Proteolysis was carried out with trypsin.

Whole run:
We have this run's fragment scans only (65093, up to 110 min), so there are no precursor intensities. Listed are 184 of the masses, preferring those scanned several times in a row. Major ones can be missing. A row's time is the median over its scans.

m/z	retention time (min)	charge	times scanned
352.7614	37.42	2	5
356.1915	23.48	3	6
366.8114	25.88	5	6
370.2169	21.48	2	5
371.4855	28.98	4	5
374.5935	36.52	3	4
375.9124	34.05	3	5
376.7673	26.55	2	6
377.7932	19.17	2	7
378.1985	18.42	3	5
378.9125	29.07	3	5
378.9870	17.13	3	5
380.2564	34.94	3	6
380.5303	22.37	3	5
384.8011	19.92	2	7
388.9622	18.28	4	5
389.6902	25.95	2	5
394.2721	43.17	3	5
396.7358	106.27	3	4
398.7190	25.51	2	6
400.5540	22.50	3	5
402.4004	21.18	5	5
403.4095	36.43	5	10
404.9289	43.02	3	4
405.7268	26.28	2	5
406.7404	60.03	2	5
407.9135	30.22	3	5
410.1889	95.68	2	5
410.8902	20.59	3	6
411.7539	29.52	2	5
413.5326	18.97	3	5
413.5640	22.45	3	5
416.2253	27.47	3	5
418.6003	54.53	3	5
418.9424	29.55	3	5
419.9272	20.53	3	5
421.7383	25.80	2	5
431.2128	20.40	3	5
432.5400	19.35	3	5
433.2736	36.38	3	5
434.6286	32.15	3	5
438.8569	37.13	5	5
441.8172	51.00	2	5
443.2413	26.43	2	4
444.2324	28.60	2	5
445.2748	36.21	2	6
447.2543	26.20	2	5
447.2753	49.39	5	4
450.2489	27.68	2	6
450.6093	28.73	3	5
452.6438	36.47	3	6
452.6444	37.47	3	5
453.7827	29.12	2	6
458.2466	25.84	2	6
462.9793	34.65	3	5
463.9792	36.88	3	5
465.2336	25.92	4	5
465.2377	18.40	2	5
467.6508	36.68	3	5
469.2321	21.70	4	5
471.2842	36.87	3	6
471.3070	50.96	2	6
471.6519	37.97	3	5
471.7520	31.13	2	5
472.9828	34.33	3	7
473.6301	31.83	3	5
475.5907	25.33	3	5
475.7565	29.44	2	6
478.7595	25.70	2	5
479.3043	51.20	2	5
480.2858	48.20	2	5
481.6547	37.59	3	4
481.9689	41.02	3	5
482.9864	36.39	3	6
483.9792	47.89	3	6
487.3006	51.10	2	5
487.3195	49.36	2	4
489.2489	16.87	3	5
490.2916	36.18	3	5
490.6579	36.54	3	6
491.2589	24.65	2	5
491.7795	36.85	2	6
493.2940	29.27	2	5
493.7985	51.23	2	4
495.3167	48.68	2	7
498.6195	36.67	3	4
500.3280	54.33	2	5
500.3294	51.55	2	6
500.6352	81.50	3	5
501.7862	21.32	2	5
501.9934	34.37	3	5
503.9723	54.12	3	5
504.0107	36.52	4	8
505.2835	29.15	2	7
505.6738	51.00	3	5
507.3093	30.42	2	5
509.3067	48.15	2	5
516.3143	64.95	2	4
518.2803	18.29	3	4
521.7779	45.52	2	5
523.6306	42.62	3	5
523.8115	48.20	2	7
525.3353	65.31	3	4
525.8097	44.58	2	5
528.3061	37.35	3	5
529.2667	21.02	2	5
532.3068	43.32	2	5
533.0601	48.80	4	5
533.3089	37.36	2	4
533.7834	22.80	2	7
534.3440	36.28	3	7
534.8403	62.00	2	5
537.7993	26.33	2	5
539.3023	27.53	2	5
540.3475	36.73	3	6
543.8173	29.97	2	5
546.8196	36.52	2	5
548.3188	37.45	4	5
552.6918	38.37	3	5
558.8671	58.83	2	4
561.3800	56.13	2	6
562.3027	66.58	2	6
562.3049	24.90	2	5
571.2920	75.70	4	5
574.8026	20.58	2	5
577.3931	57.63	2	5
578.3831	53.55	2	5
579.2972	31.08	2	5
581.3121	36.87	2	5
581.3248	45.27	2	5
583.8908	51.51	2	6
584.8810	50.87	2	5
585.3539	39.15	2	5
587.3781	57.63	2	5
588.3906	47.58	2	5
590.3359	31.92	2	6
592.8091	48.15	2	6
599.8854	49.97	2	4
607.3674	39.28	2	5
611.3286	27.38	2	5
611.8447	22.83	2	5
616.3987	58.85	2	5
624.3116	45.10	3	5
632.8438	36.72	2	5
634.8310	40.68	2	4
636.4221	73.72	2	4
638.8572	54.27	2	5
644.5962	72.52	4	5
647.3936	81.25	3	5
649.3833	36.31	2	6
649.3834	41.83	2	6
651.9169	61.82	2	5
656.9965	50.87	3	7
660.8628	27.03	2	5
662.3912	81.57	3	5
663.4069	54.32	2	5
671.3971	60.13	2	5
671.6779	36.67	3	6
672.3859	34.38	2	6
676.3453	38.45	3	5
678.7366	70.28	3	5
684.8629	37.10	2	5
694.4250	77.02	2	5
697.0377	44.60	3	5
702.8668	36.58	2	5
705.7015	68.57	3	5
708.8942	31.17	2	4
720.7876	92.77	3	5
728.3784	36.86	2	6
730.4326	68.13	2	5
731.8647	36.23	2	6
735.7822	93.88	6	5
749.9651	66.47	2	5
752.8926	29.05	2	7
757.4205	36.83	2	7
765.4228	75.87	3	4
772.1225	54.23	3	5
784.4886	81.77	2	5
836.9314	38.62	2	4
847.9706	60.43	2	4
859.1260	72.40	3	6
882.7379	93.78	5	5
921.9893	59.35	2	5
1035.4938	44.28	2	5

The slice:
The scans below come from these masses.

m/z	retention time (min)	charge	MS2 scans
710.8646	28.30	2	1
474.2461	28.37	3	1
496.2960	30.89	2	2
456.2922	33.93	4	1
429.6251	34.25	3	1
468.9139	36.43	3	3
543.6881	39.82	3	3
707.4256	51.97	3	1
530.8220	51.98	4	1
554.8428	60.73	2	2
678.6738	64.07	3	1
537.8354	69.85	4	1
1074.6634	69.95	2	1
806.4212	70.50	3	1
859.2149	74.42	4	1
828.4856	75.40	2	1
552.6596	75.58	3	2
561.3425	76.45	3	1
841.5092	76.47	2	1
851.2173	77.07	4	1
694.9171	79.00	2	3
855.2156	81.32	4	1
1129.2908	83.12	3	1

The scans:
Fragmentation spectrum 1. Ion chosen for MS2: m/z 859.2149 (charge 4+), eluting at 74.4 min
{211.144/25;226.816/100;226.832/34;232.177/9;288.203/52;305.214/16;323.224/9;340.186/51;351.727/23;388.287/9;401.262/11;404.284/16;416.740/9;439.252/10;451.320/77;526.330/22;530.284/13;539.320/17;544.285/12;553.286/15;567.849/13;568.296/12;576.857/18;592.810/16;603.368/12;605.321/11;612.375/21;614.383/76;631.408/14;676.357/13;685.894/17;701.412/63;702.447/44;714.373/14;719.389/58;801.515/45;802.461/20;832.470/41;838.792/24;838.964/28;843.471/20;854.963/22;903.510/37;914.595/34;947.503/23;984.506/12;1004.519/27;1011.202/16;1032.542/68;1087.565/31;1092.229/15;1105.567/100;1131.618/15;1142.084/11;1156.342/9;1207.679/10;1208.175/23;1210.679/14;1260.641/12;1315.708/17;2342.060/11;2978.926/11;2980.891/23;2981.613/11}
Top candidate: [TMTpro]-AAAIAVIHTAM[Oxidation]PAGDVW[Dioxidation]TIDQNK[TMTpro]DLR
Posterior probability: 0.35
Other contenders: something else [0.65]
Assignments:
m/z 288.203: y2
m/z 305.214: tag ion
m/z 526.330: b8++
m/z 539.320: y6++
m/z 567.849: b9-H2O++
m/z 576.857: b9++
m/z 603.368: b10-H2O++
m/z 612.375: b10++
m/z 631.408: b4
m/z 685.894: b11++
m/z 702.447: b5
m/z 801.515: b6
m/z 854.963: p-NH3++++
m/z 914.595: b7
m/z 1011.202: b23+++
m/z 1032.542: y15++

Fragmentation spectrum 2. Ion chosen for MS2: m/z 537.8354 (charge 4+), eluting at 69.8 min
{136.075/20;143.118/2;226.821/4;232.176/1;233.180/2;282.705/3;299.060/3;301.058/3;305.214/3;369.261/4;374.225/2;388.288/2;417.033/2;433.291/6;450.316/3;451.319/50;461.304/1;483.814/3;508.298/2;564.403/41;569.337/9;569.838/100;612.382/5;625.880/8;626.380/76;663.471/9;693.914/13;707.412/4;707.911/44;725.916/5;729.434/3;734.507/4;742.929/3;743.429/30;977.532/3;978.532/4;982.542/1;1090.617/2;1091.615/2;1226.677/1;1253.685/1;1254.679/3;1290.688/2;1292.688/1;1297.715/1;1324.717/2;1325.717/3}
Top candidate: [TMTpro]-K[TMTpro]QTGDLYAVLK[TMTpro]
Posterior probability: 0.99
Assignments:
m/z 136.075: immonium Y
m/z 282.705: y2++
m/z 305.214: tag ion
m/z 369.261: b1++
m/z 433.291: b2++
m/z 451.319: y1
m/z 483.814: b3++
m/z 564.403: y2
m/z 569.838: b5++
m/z 626.380: b6++
m/z 663.471: y3
m/z 707.911: b7++
m/z 734.507: y4
m/z 743.429: b8++

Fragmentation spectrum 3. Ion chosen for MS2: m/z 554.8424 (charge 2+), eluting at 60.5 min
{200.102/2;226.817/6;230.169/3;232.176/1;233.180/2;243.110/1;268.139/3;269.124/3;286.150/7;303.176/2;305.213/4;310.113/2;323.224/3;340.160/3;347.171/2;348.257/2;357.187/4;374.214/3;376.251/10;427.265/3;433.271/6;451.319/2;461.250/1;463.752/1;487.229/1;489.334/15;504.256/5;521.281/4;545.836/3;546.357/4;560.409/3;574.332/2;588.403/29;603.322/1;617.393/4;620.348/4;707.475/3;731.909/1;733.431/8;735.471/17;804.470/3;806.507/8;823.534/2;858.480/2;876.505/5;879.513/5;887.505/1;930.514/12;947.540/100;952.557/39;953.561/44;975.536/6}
Top candidate: [TMTpro]-ALVFAQR
Posterior probability: 0.99
Assignments:
m/z 286.150: y2-NH3
m/z 303.176: y2
m/z 305.213: tag ion
m/z 347.171: int FAQ
m/z 348.257: a1
m/z 357.187: y3-NH3
m/z 374.214: y3
m/z 376.251: b1
m/z 489.334: b2
m/z 504.256: y4-NH3
m/z 521.281: y4
m/z 545.836: p-H2O++
m/z 560.409: a3
m/z 588.403: b3
m/z 603.322: y5-NH3
m/z 620.348: y5
m/z 707.475: a4
m/z 733.431: y6
m/z 735.471: b4
m/z 806.507: b5

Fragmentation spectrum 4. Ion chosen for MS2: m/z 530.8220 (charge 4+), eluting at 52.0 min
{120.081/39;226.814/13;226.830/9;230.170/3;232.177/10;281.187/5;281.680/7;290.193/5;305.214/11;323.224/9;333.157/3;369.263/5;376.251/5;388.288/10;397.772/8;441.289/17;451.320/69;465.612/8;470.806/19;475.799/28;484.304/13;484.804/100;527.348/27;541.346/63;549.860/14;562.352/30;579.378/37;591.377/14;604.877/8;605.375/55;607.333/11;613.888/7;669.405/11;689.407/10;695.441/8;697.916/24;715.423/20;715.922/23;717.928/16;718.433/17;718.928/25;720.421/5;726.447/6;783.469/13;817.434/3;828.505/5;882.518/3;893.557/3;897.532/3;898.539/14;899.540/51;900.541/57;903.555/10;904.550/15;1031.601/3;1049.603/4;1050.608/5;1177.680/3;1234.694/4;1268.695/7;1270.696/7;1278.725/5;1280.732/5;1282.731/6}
Top candidate: [TMTpro]-K[TMTpro]GSSLQQGFQK[TMTpro]
Posterior probability: 0.99
Assignments:
m/z 120.081: immonium F
m/z 281.680: y2-NH3++
m/z 290.193: y2++
m/z 305.214: tag ion
m/z 333.157: int QGF
m/z 369.263: b1++
m/z 397.772: b2++
m/z 441.289: b3++
m/z 451.320: y1
m/z 475.799: b4-H2O++
m/z 484.804: b4++
m/z 541.346: b5++
m/z 562.352: y2-NH3
m/z 579.378: y2
m/z 605.375: b6++
m/z 669.405: b7++
m/z 689.407: b8-NH3++
m/z 697.916: b8++
m/z 726.447: y3
m/z 783.469: y4

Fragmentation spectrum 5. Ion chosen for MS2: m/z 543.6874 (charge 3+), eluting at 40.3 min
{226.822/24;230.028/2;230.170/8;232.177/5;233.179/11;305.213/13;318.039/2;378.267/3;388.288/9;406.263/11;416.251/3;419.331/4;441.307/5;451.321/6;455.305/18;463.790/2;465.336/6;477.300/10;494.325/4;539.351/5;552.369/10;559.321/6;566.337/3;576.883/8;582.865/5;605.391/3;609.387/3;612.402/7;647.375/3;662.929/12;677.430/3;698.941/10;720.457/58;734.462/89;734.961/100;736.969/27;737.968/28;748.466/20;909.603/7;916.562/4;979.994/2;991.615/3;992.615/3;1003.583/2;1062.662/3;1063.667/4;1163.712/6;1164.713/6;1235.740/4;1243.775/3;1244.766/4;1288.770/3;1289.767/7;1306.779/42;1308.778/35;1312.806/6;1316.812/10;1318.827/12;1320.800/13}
Top candidate: [TMTpro]-TAK[TMTpro]TAPK[TMTpro]
Posterior probability: 0.90
Assignments:
m/z 305.213: tag ion
m/z 378.267: a1
m/z 406.263: b1
m/z 451.321: y1
m/z 455.305: b3++
m/z 477.300: b2
m/z 576.883: y5++
m/z 612.402: y6++
m/z 720.457: y4
m/z 909.603: b3

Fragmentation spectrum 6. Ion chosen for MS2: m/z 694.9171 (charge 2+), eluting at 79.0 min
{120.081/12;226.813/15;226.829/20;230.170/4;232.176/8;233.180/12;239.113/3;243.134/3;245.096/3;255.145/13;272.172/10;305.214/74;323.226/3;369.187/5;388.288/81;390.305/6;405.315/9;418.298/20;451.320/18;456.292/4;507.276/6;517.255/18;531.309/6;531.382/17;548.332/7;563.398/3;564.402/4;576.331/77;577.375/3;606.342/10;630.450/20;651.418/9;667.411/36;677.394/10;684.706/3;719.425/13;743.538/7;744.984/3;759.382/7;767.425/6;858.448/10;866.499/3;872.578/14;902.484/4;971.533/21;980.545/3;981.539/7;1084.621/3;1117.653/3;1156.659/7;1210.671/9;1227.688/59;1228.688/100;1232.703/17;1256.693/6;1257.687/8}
Top candidate: [TMTpro]-LIVIEMNPR
Posterior probability: 0.99
Assignments:
m/z 255.145: y2-NH3
m/z 272.172: y2
m/z 305.214: tag ion
m/z 369.187: y3-NH3
m/z 390.305: a1
m/z 418.298: b1
m/z 517.255: y4
m/z 531.382: b2
m/z 630.450: b3
m/z 743.538: b4
m/z 759.382: y6
m/z 858.448: y7
m/z 872.578: b5
m/z 971.533: y8
m/z 1117.653: b7

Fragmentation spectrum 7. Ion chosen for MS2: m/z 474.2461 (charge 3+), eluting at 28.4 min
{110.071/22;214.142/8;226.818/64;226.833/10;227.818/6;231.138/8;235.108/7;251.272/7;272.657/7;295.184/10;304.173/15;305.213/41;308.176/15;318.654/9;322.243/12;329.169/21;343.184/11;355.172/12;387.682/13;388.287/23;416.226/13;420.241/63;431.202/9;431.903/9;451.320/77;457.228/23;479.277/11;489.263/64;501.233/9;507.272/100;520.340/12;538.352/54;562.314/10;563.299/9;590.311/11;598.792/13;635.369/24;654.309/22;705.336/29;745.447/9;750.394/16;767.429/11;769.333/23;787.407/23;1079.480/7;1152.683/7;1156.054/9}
Top candidate: [TMTpro]-DSM[Oxidation]DNSK[TMTpro]
Posterior probability: 0.99
Assignments:
m/z 305.213: tag ion
m/z 420.241: b1
m/z 451.320: y1
m/z 479.277: a2
m/z 489.263: b2-H2O
m/z 507.272: b2
m/z 520.340: y2-H2O
m/z 538.352: y2
m/z 590.311: b3-CH4SO
m/z 635.369: y3-NH3
m/z 654.309: b3
m/z 705.336: b4-CH4SO
m/z 750.394: y4-NH3
m/z 769.333: b4

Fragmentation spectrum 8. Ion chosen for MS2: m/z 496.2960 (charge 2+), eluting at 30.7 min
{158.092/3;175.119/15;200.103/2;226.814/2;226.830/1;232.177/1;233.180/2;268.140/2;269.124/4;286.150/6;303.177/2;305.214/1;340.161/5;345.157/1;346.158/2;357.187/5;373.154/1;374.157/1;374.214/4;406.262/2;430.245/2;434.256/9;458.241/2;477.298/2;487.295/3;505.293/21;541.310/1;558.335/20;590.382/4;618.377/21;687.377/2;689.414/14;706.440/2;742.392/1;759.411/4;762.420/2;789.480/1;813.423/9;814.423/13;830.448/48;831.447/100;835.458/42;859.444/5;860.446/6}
Top candidate: not identified

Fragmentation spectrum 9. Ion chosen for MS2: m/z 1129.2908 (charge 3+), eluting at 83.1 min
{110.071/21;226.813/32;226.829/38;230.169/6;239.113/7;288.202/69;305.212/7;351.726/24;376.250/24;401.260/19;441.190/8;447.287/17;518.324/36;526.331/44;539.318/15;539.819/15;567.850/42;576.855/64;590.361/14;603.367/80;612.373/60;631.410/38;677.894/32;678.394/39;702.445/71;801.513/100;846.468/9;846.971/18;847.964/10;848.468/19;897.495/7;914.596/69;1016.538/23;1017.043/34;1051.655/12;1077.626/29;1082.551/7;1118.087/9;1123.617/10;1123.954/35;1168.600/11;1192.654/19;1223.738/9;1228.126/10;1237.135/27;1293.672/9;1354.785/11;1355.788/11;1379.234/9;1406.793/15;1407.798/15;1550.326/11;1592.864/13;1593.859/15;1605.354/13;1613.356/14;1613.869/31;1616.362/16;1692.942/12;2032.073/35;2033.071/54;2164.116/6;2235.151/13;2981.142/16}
Top candidate: [TMTpro]-AAAIAVIHTAMPAGDVWTIDQNK[TMTpro]DLR
Posterior probability: 0.99
Assignments:
m/z 110.071: immonium H
m/z 239.113: int HT
m/z 288.202: y2
m/z 305.212: tag ion
m/z 376.250: b1
m/z 441.190: int HTAM
m/z 447.287: b2
m/z 518.324: b3
m/z 526.331: b8++
m/z 539.318: y6++
m/z 539.819: y6++ 13C
m/z 567.850: b9-H2O++
m/z 576.855: b9++
m/z 603.367: b10-H2O++
m/z 612.373: b10++
m/z 631.410: b4
m/z 677.894: b11++
m/z 678.394: b11++ 13C
m/z 702.445: b5
m/z 801.513: b6
m/z 846.468: y11++
m/z 847.964: b15++
m/z 848.468: b15++ 13C
m/z 897.495: b16++
m/z 914.596: b7
m/z 1016.538: y15++
m/z 1017.043: y15++ 13C
m/z 1051.655: b8
m/z 1077.626: y6
m/z 1123.617: p-NH3+++
m/z 1123.954: p-NH3+++ 13C
m/z 1192.654: y7
m/z 1223.738: b10
m/z 1228.126: y19-NH3++
m/z 1354.785: b11
m/z 1355.788: b11 13C
m/z 1406.793: y9
m/z 1407.798: y9 13C
m/z 1592.864: y10
m/z 1593.859: y10 13C
m/z 2032.073: y15
m/z 2033.071: y15 13C

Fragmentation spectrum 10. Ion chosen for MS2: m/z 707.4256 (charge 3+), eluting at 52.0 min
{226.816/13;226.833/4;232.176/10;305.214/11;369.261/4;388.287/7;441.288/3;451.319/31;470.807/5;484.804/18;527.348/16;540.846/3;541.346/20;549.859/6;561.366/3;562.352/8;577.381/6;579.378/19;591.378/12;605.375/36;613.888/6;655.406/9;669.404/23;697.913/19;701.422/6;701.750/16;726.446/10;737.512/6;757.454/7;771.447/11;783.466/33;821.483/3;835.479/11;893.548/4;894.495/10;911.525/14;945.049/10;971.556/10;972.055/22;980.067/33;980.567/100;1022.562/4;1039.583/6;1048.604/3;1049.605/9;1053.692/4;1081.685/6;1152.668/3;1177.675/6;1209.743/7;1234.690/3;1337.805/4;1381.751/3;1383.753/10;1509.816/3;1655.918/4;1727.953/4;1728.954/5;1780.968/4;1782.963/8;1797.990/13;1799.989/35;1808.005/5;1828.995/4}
The same neutral mass as scan 4, in a different charge state and at about the same time. Recurring here: that scan's b5++, b6++, b7++, b8++, y1, y2, y3 and y4.
Top candidate: [TMTpro]-K[TMTpro]GSSLQQGFQK[TMTpro]
Posterior probability: 0.99
Assignments:
m/z 305.214: tag ion
m/z 369.261: b1++
m/z 441.288: b3++
m/z 451.319: y1
m/z 484.804: b4++
m/z 541.346: b5++
m/z 561.366: y2-H2O
m/z 562.352: y2-NH3
m/z 579.378: y2
m/z 605.375: b6++
m/z 669.404: b7++
m/z 697.913: b8++
m/z 701.422: p-H2O+++
m/z 701.750: p-NH3+++
m/z 726.446: y3
m/z 737.512: b1
m/z 771.447: b9++
m/z 783.466: y4
m/z 835.479: b10++
m/z 894.495: y5-NH3
m/z 911.525: y5
m/z 1022.562: y6-NH3
m/z 1039.583: y6
m/z 1053.692: a5
m/z 1081.685: b5
m/z 1152.668: y7
m/z 1209.743: b6
m/z 1337.805: b7
m/z 1383.753: y10

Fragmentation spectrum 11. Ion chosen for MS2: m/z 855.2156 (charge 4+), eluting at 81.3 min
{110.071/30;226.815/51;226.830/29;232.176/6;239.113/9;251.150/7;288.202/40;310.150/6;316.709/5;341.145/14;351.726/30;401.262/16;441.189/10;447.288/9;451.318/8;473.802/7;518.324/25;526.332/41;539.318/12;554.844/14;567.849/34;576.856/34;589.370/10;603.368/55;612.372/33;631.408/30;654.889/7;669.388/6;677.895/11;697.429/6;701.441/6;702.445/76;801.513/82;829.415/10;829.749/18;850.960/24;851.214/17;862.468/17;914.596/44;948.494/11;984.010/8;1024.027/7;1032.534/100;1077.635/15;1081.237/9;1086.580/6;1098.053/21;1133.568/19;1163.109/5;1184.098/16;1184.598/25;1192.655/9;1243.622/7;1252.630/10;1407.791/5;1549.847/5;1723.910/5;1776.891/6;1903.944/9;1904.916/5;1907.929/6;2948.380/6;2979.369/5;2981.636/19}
Relative to scan 9, this peptide measures about 31.98 Da heavier. The peaks in common include that scan's b8++, b9++, b10++, b11++, y2, y6, y6++ and y7. Moved by the same mass, divided by the ion's charge: scan 9's y11++ to 862.468, y15++ to 1032.534.
Top candidate: [TMTpro]-AAAIAVIHTAMPAGDVW[Dioxidation]TIDQNK[TMTpro]DLR
Posterior probability: 0.85
Other contenders: something else [0.15]
Assignments:
m/z 110.071: immonium H
m/z 239.113: int HT
m/z 251.150: int IH
m/z 288.202: y2
m/z 310.150: int HTA
m/z 341.145: int PAGD
m/z 441.189: int HTAM
m/z 447.288: b2
m/z 518.324: b3
m/z 526.332: b8++
m/z 539.318: y6++
m/z 567.849: b9-H2O++
m/z 576.856: b9++
m/z 603.368: b10-H2O++
m/z 612.372: b10++
m/z 631.408: b4
m/z 677.895: b11++
m/z 702.445: b5
m/z 801.513: b6
m/z 850.960: p-NH3++++
m/z 851.214: p-NH3++++ 13C
m/z 862.468: y11++
m/z 914.596: b7
m/z 948.494: y13++
m/z 984.010: y14++
m/z 1024.027: y15-NH3++
m/z 1032.534: y15++
m/z 1077.635: y6
m/z 1098.053: y16++
m/z 1133.568: y17++
m/z 1184.098: y18++
m/z 1184.598: y18++ 13C
m/z 1192.655: y7
m/z 1243.622: y19-H2O++
m/z 1252.630: y19++
m/z 1723.910: y11

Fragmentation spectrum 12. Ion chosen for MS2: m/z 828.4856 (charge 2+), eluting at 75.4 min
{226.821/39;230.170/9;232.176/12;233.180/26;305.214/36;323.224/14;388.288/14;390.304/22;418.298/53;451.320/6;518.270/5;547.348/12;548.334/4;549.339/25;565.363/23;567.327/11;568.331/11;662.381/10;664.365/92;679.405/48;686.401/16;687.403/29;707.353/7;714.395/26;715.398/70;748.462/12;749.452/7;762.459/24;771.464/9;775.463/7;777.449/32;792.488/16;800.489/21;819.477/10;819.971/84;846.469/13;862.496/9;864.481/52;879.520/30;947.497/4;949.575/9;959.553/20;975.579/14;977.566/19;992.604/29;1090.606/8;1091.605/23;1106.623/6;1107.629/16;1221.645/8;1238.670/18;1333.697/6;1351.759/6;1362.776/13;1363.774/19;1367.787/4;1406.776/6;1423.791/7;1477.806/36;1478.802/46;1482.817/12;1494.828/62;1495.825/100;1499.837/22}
Top candidate: [TMTpro]-LMDLSINK[TMTpro]N
Posterior probability: 0.99
Assignments:
m/z 305.214: tag ion
m/z 390.304: a1
m/z 418.298: b1
m/z 547.348: y2-H2O
m/z 548.334: y2-NH3
m/z 549.339: b2
m/z 565.363: y2
m/z 662.381: y3-NH3
m/z 664.365: b3
m/z 679.405: y3
m/z 749.452: a4
m/z 762.459: b8++
m/z 775.463: y4-NH3
m/z 777.449: b4
m/z 792.488: y4
m/z 819.477: p-H2O++
m/z 819.971: p-NH3++
m/z 846.469: b5-H2O
m/z 862.496: y5-NH3
m/z 864.481: b5
m/z 879.520: y5
m/z 949.575: a6
m/z 959.553: b6-H2O
m/z 975.579: y6-NH3
m/z 977.566: b6
m/z 992.604: y6
m/z 1090.606: y7-NH3
m/z 1091.605: b7
m/z 1107.629: y7
m/z 1221.645: y8-NH3
m/z 1238.670: y8

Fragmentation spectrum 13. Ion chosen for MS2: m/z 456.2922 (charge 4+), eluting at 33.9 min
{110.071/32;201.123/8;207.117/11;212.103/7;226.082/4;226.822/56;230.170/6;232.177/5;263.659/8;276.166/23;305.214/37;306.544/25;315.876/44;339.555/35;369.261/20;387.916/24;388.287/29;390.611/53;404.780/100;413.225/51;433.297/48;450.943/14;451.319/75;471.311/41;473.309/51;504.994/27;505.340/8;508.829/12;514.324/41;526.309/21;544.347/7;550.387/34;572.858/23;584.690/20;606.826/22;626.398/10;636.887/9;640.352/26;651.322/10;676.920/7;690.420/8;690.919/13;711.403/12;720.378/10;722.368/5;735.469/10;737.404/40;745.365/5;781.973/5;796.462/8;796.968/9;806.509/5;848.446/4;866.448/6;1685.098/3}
Top candidate: [TMTpro]-AK[TMTpro]HAAGQVK[TMTpro]
Posterior probability: 0.98
Assignments:
m/z 110.071: immonium H
m/z 305.214: tag ion
m/z 315.876: b3+++
m/z 339.555: b4+++
m/z 404.780: b2++
m/z 451.319: y1
m/z 473.309: b3++
m/z 508.829: b4++
m/z 544.347: b5++
m/z 550.387: y2
m/z 572.858: b6++
m/z 636.887: b7++
m/z 735.469: y4
m/z 806.509: y5

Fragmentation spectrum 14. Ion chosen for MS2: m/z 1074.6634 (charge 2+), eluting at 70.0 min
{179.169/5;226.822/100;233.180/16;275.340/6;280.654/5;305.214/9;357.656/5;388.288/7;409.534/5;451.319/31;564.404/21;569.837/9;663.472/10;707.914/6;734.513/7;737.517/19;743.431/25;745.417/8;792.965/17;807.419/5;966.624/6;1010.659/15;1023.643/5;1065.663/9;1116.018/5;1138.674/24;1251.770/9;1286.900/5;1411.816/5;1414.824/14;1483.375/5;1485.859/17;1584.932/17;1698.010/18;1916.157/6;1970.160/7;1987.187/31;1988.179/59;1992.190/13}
Same neutral mass as scan 2, in a different charge state and at about the same time. Shared peaks include scan 2's b5++, b7++, b8++, y1, y2, y3 and y4.
Top candidate: [TMTpro]-K[TMTpro]QTGDLYAVLK[TMTpro]
Posterior probability: 0.99
Assignments:
m/z 305.214: tag ion
m/z 451.319: y1
m/z 564.404: y2
m/z 569.837: b5++
m/z 663.472: y3
m/z 707.914: b7++
m/z 734.513: y4
m/z 737.517: b1
m/z 743.431: b8++
m/z 792.965: b9++
m/z 966.624: b3
m/z 1010.659: y6
m/z 1023.643: b4
m/z 1065.663: p-H2O++
m/z 1138.674: b5
m/z 1251.770: b6
m/z 1411.816: y10
m/z 1414.824: b7
m/z 1485.859: b8
m/z 1584.932: b9
m/z 1698.010: b10

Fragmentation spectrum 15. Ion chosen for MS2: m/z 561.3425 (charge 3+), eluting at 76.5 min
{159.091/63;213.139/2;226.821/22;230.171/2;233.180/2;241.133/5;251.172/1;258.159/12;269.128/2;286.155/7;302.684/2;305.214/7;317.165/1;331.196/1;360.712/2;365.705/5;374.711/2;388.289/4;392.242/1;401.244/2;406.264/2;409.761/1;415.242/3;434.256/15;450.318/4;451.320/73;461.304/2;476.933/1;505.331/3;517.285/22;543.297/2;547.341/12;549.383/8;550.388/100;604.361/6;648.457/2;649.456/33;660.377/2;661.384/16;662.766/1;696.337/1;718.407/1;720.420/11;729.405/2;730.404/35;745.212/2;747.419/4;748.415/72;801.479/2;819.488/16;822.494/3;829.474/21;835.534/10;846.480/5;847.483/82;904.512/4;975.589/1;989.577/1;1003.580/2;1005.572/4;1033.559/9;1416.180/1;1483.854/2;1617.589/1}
Top candidate: [TMTpro]-EIGGSVWVVK[TMTpro]
Posterior probability: 0.99
Assignments:
m/z 159.091: immonium W
m/z 258.159: int VW-CO
m/z 286.155: int VW
m/z 305.214: tag ion
m/z 406.264: a1
m/z 409.761: y4-NH3++
m/z 434.256: b1
m/z 451.320: y1
m/z 547.341: b2
m/z 550.388: y2
m/z 604.361: b3
m/z 649.456: y3
m/z 661.384: b4
m/z 720.420: a5
m/z 730.404: b5-H2O
m/z 748.415: b5
m/z 819.488: a6
m/z 829.474: b6-H2O
m/z 835.534: y4
m/z 847.483: b6
m/z 1005.572: a7
m/z 1033.559: b7

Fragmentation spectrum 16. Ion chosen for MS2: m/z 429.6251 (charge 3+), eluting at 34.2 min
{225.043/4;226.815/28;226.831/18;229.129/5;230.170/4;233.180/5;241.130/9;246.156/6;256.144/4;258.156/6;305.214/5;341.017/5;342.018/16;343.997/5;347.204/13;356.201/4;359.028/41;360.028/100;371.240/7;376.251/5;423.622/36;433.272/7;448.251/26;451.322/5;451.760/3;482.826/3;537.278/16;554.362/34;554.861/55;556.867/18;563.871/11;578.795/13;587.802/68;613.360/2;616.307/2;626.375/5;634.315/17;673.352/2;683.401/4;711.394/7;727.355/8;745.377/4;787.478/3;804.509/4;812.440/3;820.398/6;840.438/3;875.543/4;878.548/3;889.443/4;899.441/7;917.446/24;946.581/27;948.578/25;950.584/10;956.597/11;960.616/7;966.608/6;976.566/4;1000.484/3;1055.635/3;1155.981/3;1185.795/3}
Top candidate: no peptide assigned

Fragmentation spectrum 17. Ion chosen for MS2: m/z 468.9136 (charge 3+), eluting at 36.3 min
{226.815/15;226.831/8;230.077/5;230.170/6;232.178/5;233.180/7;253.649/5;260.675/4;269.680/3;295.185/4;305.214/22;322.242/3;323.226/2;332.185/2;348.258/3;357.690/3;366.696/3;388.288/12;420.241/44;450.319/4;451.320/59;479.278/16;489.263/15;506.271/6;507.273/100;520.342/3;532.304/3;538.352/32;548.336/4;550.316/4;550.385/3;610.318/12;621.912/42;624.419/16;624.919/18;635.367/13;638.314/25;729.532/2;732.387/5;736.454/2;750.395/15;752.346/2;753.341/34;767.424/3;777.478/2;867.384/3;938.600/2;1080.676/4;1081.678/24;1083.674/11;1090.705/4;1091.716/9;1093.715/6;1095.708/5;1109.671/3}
Compared with scan 7, this peptide measures about 16.00 Da lighter. Shared peaks include that scan's b1, b2, y1 and y2. Moved by the same mass: that scan's b3 to 638.314, b4 to 753.341.
Top candidate: [TMTpro]-DSMDNSK[TMTpro]
Posterior probability: 0.98
Assignments:
m/z 230.077: int DN
m/z 260.675: y2-H2O++
m/z 269.680: y2++
m/z 305.214: tag ion
m/z 420.241: b1
m/z 451.320: y1
m/z 479.278: a2
m/z 489.263: b2-H2O
m/z 507.273: b2
m/z 520.342: y2-H2O
m/z 538.352: y2
m/z 610.318: a3
m/z 635.367: y3-NH3
m/z 638.314: b3
m/z 750.395: y4-NH3
m/z 753.341: b4
m/z 767.424: y4
m/z 867.384: b5

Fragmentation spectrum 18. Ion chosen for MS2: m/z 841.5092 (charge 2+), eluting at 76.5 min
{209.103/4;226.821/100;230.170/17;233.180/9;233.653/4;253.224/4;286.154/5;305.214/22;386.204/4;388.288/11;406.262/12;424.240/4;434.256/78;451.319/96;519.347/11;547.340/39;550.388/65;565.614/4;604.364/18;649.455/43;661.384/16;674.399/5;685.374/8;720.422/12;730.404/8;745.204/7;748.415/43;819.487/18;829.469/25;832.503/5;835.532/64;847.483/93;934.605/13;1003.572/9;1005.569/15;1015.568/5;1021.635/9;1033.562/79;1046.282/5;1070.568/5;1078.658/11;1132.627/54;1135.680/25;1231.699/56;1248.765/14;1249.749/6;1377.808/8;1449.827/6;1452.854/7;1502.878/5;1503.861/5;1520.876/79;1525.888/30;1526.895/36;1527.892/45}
Same neutral mass as scan 15, in a different charge state and at about the same time. Recurring here: scan 15's b4, b5, b6, b7, y1, y2, y3 and y4.
Top candidate: [TMTpro]-EIGGSVWVVK[TMTpro]
Posterior probability: 0.99
Assignments:
m/z 286.154: int VW
m/z 305.214: tag ion
m/z 406.262: a1
m/z 434.256: b1
m/z 451.319: y1
m/z 519.347: a2
m/z 547.340: b2
m/z 550.388: y2
m/z 604.364: b3
m/z 649.455: y3
m/z 661.384: b4
m/z 720.422: a5
m/z 730.404: b5-H2O
m/z 748.415: b5
m/z 819.487: a6
m/z 829.469: b6-H2O
m/z 832.503: p-H2O++
m/z 835.532: y4
m/z 847.483: b6
m/z 934.605: y5
m/z 1005.569: a7
m/z 1021.635: y6
m/z 1033.562: b7
m/z 1078.658: y7
m/z 1132.627: b8
m/z 1135.680: y8
m/z 1231.699: b9
m/z 1248.765: y9

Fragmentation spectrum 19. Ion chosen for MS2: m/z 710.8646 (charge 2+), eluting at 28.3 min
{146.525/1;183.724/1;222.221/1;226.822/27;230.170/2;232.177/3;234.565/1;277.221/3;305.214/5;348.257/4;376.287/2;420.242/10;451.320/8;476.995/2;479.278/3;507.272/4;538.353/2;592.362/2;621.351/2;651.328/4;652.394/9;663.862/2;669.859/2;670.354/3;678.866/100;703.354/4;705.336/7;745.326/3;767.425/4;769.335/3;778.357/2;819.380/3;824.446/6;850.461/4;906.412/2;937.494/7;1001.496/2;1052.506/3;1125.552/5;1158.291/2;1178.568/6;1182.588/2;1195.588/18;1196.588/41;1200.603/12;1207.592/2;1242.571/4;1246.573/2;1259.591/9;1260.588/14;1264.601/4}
The same neutral mass as scan 7, at another charge and at about the same time. Recurring here: that scan's b1, b2, b4, y1 and y2.
Top candidate: [TMTpro]-DSM[Oxidation]DNSK[TMTpro]
Posterior probability: 0.90
Assignments:
m/z 305.214: tag ion
m/z 420.242: b1
m/z 451.320: y1
m/z 479.278: a2
m/z 507.272: b2
m/z 538.353: y2
m/z 652.394: y3
m/z 678.866: p-CH4SO++
m/z 705.336: b4-CH4SO
m/z 767.425: y4
m/z 769.335: b4
m/z 819.380: b5-CH4SO
m/z 850.461: y5-CH4SO
m/z 906.412: b6-CH4SO
m/z 937.494: y6-CH4SO
m/z 1001.496: y6

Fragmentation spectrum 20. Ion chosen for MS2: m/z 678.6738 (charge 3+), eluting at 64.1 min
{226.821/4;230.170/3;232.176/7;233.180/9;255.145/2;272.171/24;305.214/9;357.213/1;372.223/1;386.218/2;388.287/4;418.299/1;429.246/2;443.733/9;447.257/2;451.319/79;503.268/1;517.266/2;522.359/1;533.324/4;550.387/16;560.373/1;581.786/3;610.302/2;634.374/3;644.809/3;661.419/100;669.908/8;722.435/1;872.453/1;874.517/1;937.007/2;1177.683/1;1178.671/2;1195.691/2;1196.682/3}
Top candidate: [TMTpro]-IDTHDFEGSIEVDPR
Posterior probability: 0.99
Assignments:
m/z 255.145: y2-NH3
m/z 272.171: y2
m/z 305.214: tag ion
m/z 386.218: b4++
m/z 418.299: b1
m/z 443.733: b5++
m/z 517.266: b6++
m/z 533.324: b2
m/z 581.786: b7++
m/z 610.302: b8++
m/z 634.374: b3
m/z 644.809: b9-H2O++
m/z 872.453: y8

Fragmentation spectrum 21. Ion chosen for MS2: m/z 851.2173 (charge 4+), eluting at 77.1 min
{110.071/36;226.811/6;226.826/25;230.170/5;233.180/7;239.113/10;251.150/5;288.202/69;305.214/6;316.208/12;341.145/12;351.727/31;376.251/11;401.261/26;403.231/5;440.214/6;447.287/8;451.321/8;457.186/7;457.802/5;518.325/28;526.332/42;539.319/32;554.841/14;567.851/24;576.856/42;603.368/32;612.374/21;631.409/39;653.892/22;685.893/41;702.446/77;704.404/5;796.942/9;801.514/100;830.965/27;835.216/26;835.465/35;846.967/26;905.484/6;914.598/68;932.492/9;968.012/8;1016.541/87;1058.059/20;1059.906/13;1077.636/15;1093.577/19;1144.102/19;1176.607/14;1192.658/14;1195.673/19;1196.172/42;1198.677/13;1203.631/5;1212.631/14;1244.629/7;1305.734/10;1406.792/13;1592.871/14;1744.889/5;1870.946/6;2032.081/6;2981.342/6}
Compared with scan 9, the neutral mass is about 15.99 Da heavier. The peaks in common include that scan's y2, y6, y6++, y7, y9, y10, y15 and y15++. Moved by the same mass, divided by the ion's charge: scan 9's b11++ to 685.893.
Top candidate: [TMTpro]-AAAIAVIHTAM[Oxidation]PAGDVWTIDQNK[TMTpro]DLR
Posterior probability: 0.99
Assignments:
m/z 110.071: immonium H
m/z 239.113: int HT
m/z 251.150: int IH
m/z 288.202: y2
m/z 305.214: tag ion
m/z 341.145: int PAGD
m/z 376.251: b1
m/z 403.231: y3
m/z 440.214: int PAGDV
m/z 447.287: b2
m/z 457.186: int HTAM[Oxidation]
m/z 518.325: b3
m/z 526.332: b8++
m/z 539.319: y6++
m/z 567.851: b9-H2O++
m/z 576.856: b9++
m/z 603.368: b10-H2O++
m/z 612.374: b10++
m/z 631.409: b4
m/z 685.893: b11++
m/z 702.446: b5
m/z 796.942: y10++
m/z 801.514: b6
m/z 835.216: p-CH4SO++++
m/z 835.465: p-CH4SO++++ 13C
m/z 846.967: p-NH3++++
m/z 914.598: b7
m/z 932.492: y13++
m/z 968.012: y14++
m/z 1016.541: y15++
m/z 1077.636: y6
m/z 1192.658: y7
m/z 1212.631: y19-CH4SO++
m/z 1244.629: y19++
m/z 1305.734: y8
m/z 1406.792: y9
m/z 1592.871: y10
m/z 2032.081: y15

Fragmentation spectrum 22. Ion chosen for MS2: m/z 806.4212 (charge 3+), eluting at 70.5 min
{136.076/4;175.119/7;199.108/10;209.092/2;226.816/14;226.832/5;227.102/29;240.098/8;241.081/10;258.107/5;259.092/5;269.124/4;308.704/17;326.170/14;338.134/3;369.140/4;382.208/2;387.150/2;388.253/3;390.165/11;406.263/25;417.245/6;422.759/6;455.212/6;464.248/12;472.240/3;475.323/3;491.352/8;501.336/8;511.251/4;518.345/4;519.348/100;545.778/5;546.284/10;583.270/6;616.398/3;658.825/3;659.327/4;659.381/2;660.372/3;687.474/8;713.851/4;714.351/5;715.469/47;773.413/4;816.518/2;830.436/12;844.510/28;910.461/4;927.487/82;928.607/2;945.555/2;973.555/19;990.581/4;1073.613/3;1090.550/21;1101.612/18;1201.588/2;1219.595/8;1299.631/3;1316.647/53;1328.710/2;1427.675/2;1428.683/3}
Top candidate: [TMTpro]-TIPVEEQPEYPGNLELER
Posterior probability: 0.99
Assignments:
m/z 136.076: immonium Y
m/z 175.119: y1
m/z 199.108: int PE-CO
m/z 209.092: int PE-H2O
m/z 227.102: int PE
m/z 240.098: int EQ-H2O
m/z 241.081: int EE-H2O
m/z 258.107: int EQ
m/z 259.092: int EE
m/z 269.124: int PGN
m/z 326.170: int PVE
m/z 369.140: int EEQ-H2O
m/z 382.208: int PGNL
m/z 387.150: int EEQ
m/z 390.165: int PEY
m/z 406.263: b1
m/z 417.245: y3
m/z 455.212: int PVEE
m/z 464.248: y8++
m/z 491.352: a2
m/z 501.336: b2-H2O
m/z 511.251: int PGNLE
m/z 519.348: b2
m/z 545.778: y9++
m/z 546.284: y4
m/z 583.270: int PVEEQ
m/z 616.398: b3
m/z 658.825: y11++
m/z 659.327: y11++ 13C
m/z 687.474: a4
m/z 713.851: y12-H2O++
m/z 714.351: y12-H2O++ 13C
m/z 715.469: b4
m/z 773.413: y6
m/z 816.518: a5
m/z 830.436: y7
m/z 844.510: b5
m/z 910.461: y8-NH3
m/z 927.487: y8
m/z 945.555: a6
m/z 973.555: b6
m/z 1073.613: a7
m/z 1090.550: y9
m/z 1101.612: b7
m/z 1201.588: y10-H2O
m/z 1219.595: y10
m/z 1299.631: y11-NH3
m/z 1316.647: y11
m/z 1427.675: y12-NH3
m/z 1428.683: y12-NH3 13C

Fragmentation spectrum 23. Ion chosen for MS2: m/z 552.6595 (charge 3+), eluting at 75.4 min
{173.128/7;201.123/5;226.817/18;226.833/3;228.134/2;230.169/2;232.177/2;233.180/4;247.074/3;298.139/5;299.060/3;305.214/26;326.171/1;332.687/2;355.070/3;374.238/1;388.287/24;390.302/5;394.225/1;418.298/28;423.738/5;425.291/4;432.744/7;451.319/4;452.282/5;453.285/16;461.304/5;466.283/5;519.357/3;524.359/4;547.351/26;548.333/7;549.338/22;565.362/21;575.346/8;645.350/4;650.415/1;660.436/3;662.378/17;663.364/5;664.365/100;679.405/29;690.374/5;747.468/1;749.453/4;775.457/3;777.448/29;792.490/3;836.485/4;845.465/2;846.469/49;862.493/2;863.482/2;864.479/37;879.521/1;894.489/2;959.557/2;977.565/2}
The same neutral mass as scan 12, at another charge and at about the same time. Recurring here: that scan's b3, b4, b5, b6, y2, y3, y4 and y5.
Top candidate: [TMTpro]-LMDLSINK[TMTpro]N
Posterior probability: 0.99
Assignments:
m/z 173.128: int LS-CO
m/z 201.123: int LS
m/z 228.134: int IN
m/z 247.074: int MD
m/z 305.214: tag ion
m/z 390.302: a1
m/z 418.298: b1
m/z 547.351: y2-H2O
m/z 548.333: y2-NH3
m/z 549.338: b2
m/z 565.362: y2
m/z 660.436: int INK[TMTpro]
m/z 662.378: y3-NH3
m/z 664.365: b3
m/z 679.405: y3
m/z 747.468: int SINK[TMTpro]
m/z 749.453: a4
m/z 775.457: y4-NH3
m/z 777.448: b4
m/z 792.490: y4
m/z 836.485: a5
m/z 846.469: b5-H2O
m/z 862.493: y5-NH3
m/z 864.479: b5
m/z 879.521: y5
m/z 959.557: b6-H2O
m/z 977.565: b6

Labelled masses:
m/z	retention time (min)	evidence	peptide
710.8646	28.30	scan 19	[TMTpro]-DSM[Oxidation]DNSK[TMTpro]
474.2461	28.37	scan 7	[TMTpro]-DSM[Oxidation]DNSK[TMTpro]
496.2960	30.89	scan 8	unknown
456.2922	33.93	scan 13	[TMTpro]-AK[TMTpro]HAAGQVK[TMTpro]
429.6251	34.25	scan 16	unknown
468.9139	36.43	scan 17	[TMTpro]-DSMDNSK[TMTpro]
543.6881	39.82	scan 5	[TMTpro]-TAK[TMTpro]TAPK[TMTpro]
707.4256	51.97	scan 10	[TMTpro]-K[TMTpro]GSSLQQGFQK[TMTpro]
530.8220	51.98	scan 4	[TMTpro]-K[TMTpro]GSSLQQGFQK[TMTpro]
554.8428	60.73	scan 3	[TMTpro]-ALVFAQR
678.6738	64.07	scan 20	[TMTpro]-IDTHDFEGSIEVDPR
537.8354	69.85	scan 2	[TMTpro]-K[TMTpro]QTGDLYAVLK[TMTpro]
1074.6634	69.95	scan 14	[TMTpro]-K[TMTpro]QTGDLYAVLK[TMTpro]
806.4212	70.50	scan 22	[TMTpro]-TIPVEEQPEYPGNLELER
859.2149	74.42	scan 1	[TMTpro]-AAAIAVIHTAM[Oxidation]PAGDVW[Dioxidation]TIDQNK[TMTpro]DLR (only a guess)
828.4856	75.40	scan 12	[TMTpro]-LMDLSINK[TMTpro]N
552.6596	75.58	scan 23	[TMTpro]-LMDLSINK[TMTpro]N
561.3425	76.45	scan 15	[TMTpro]-EIGGSVWVVK[TMTpro]
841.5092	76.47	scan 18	[TMTpro]-EIGGSVWVVK[TMTpro]
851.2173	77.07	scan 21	[TMTpro]-AAAIAVIHTAM[Oxidation]PAGDVWTIDQNK[TMTpro]DLR
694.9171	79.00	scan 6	[TMTpro]-LIVIEMNPR
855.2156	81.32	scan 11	[TMTpro]-AAAIAVIHTAMPAGDVW[Dioxidation]TIDQNK[TMTpro]DLR
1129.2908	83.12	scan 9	[TMTpro]-AAAIAVIHTAMPAGDVWTIDQNK[TMTpro]DLR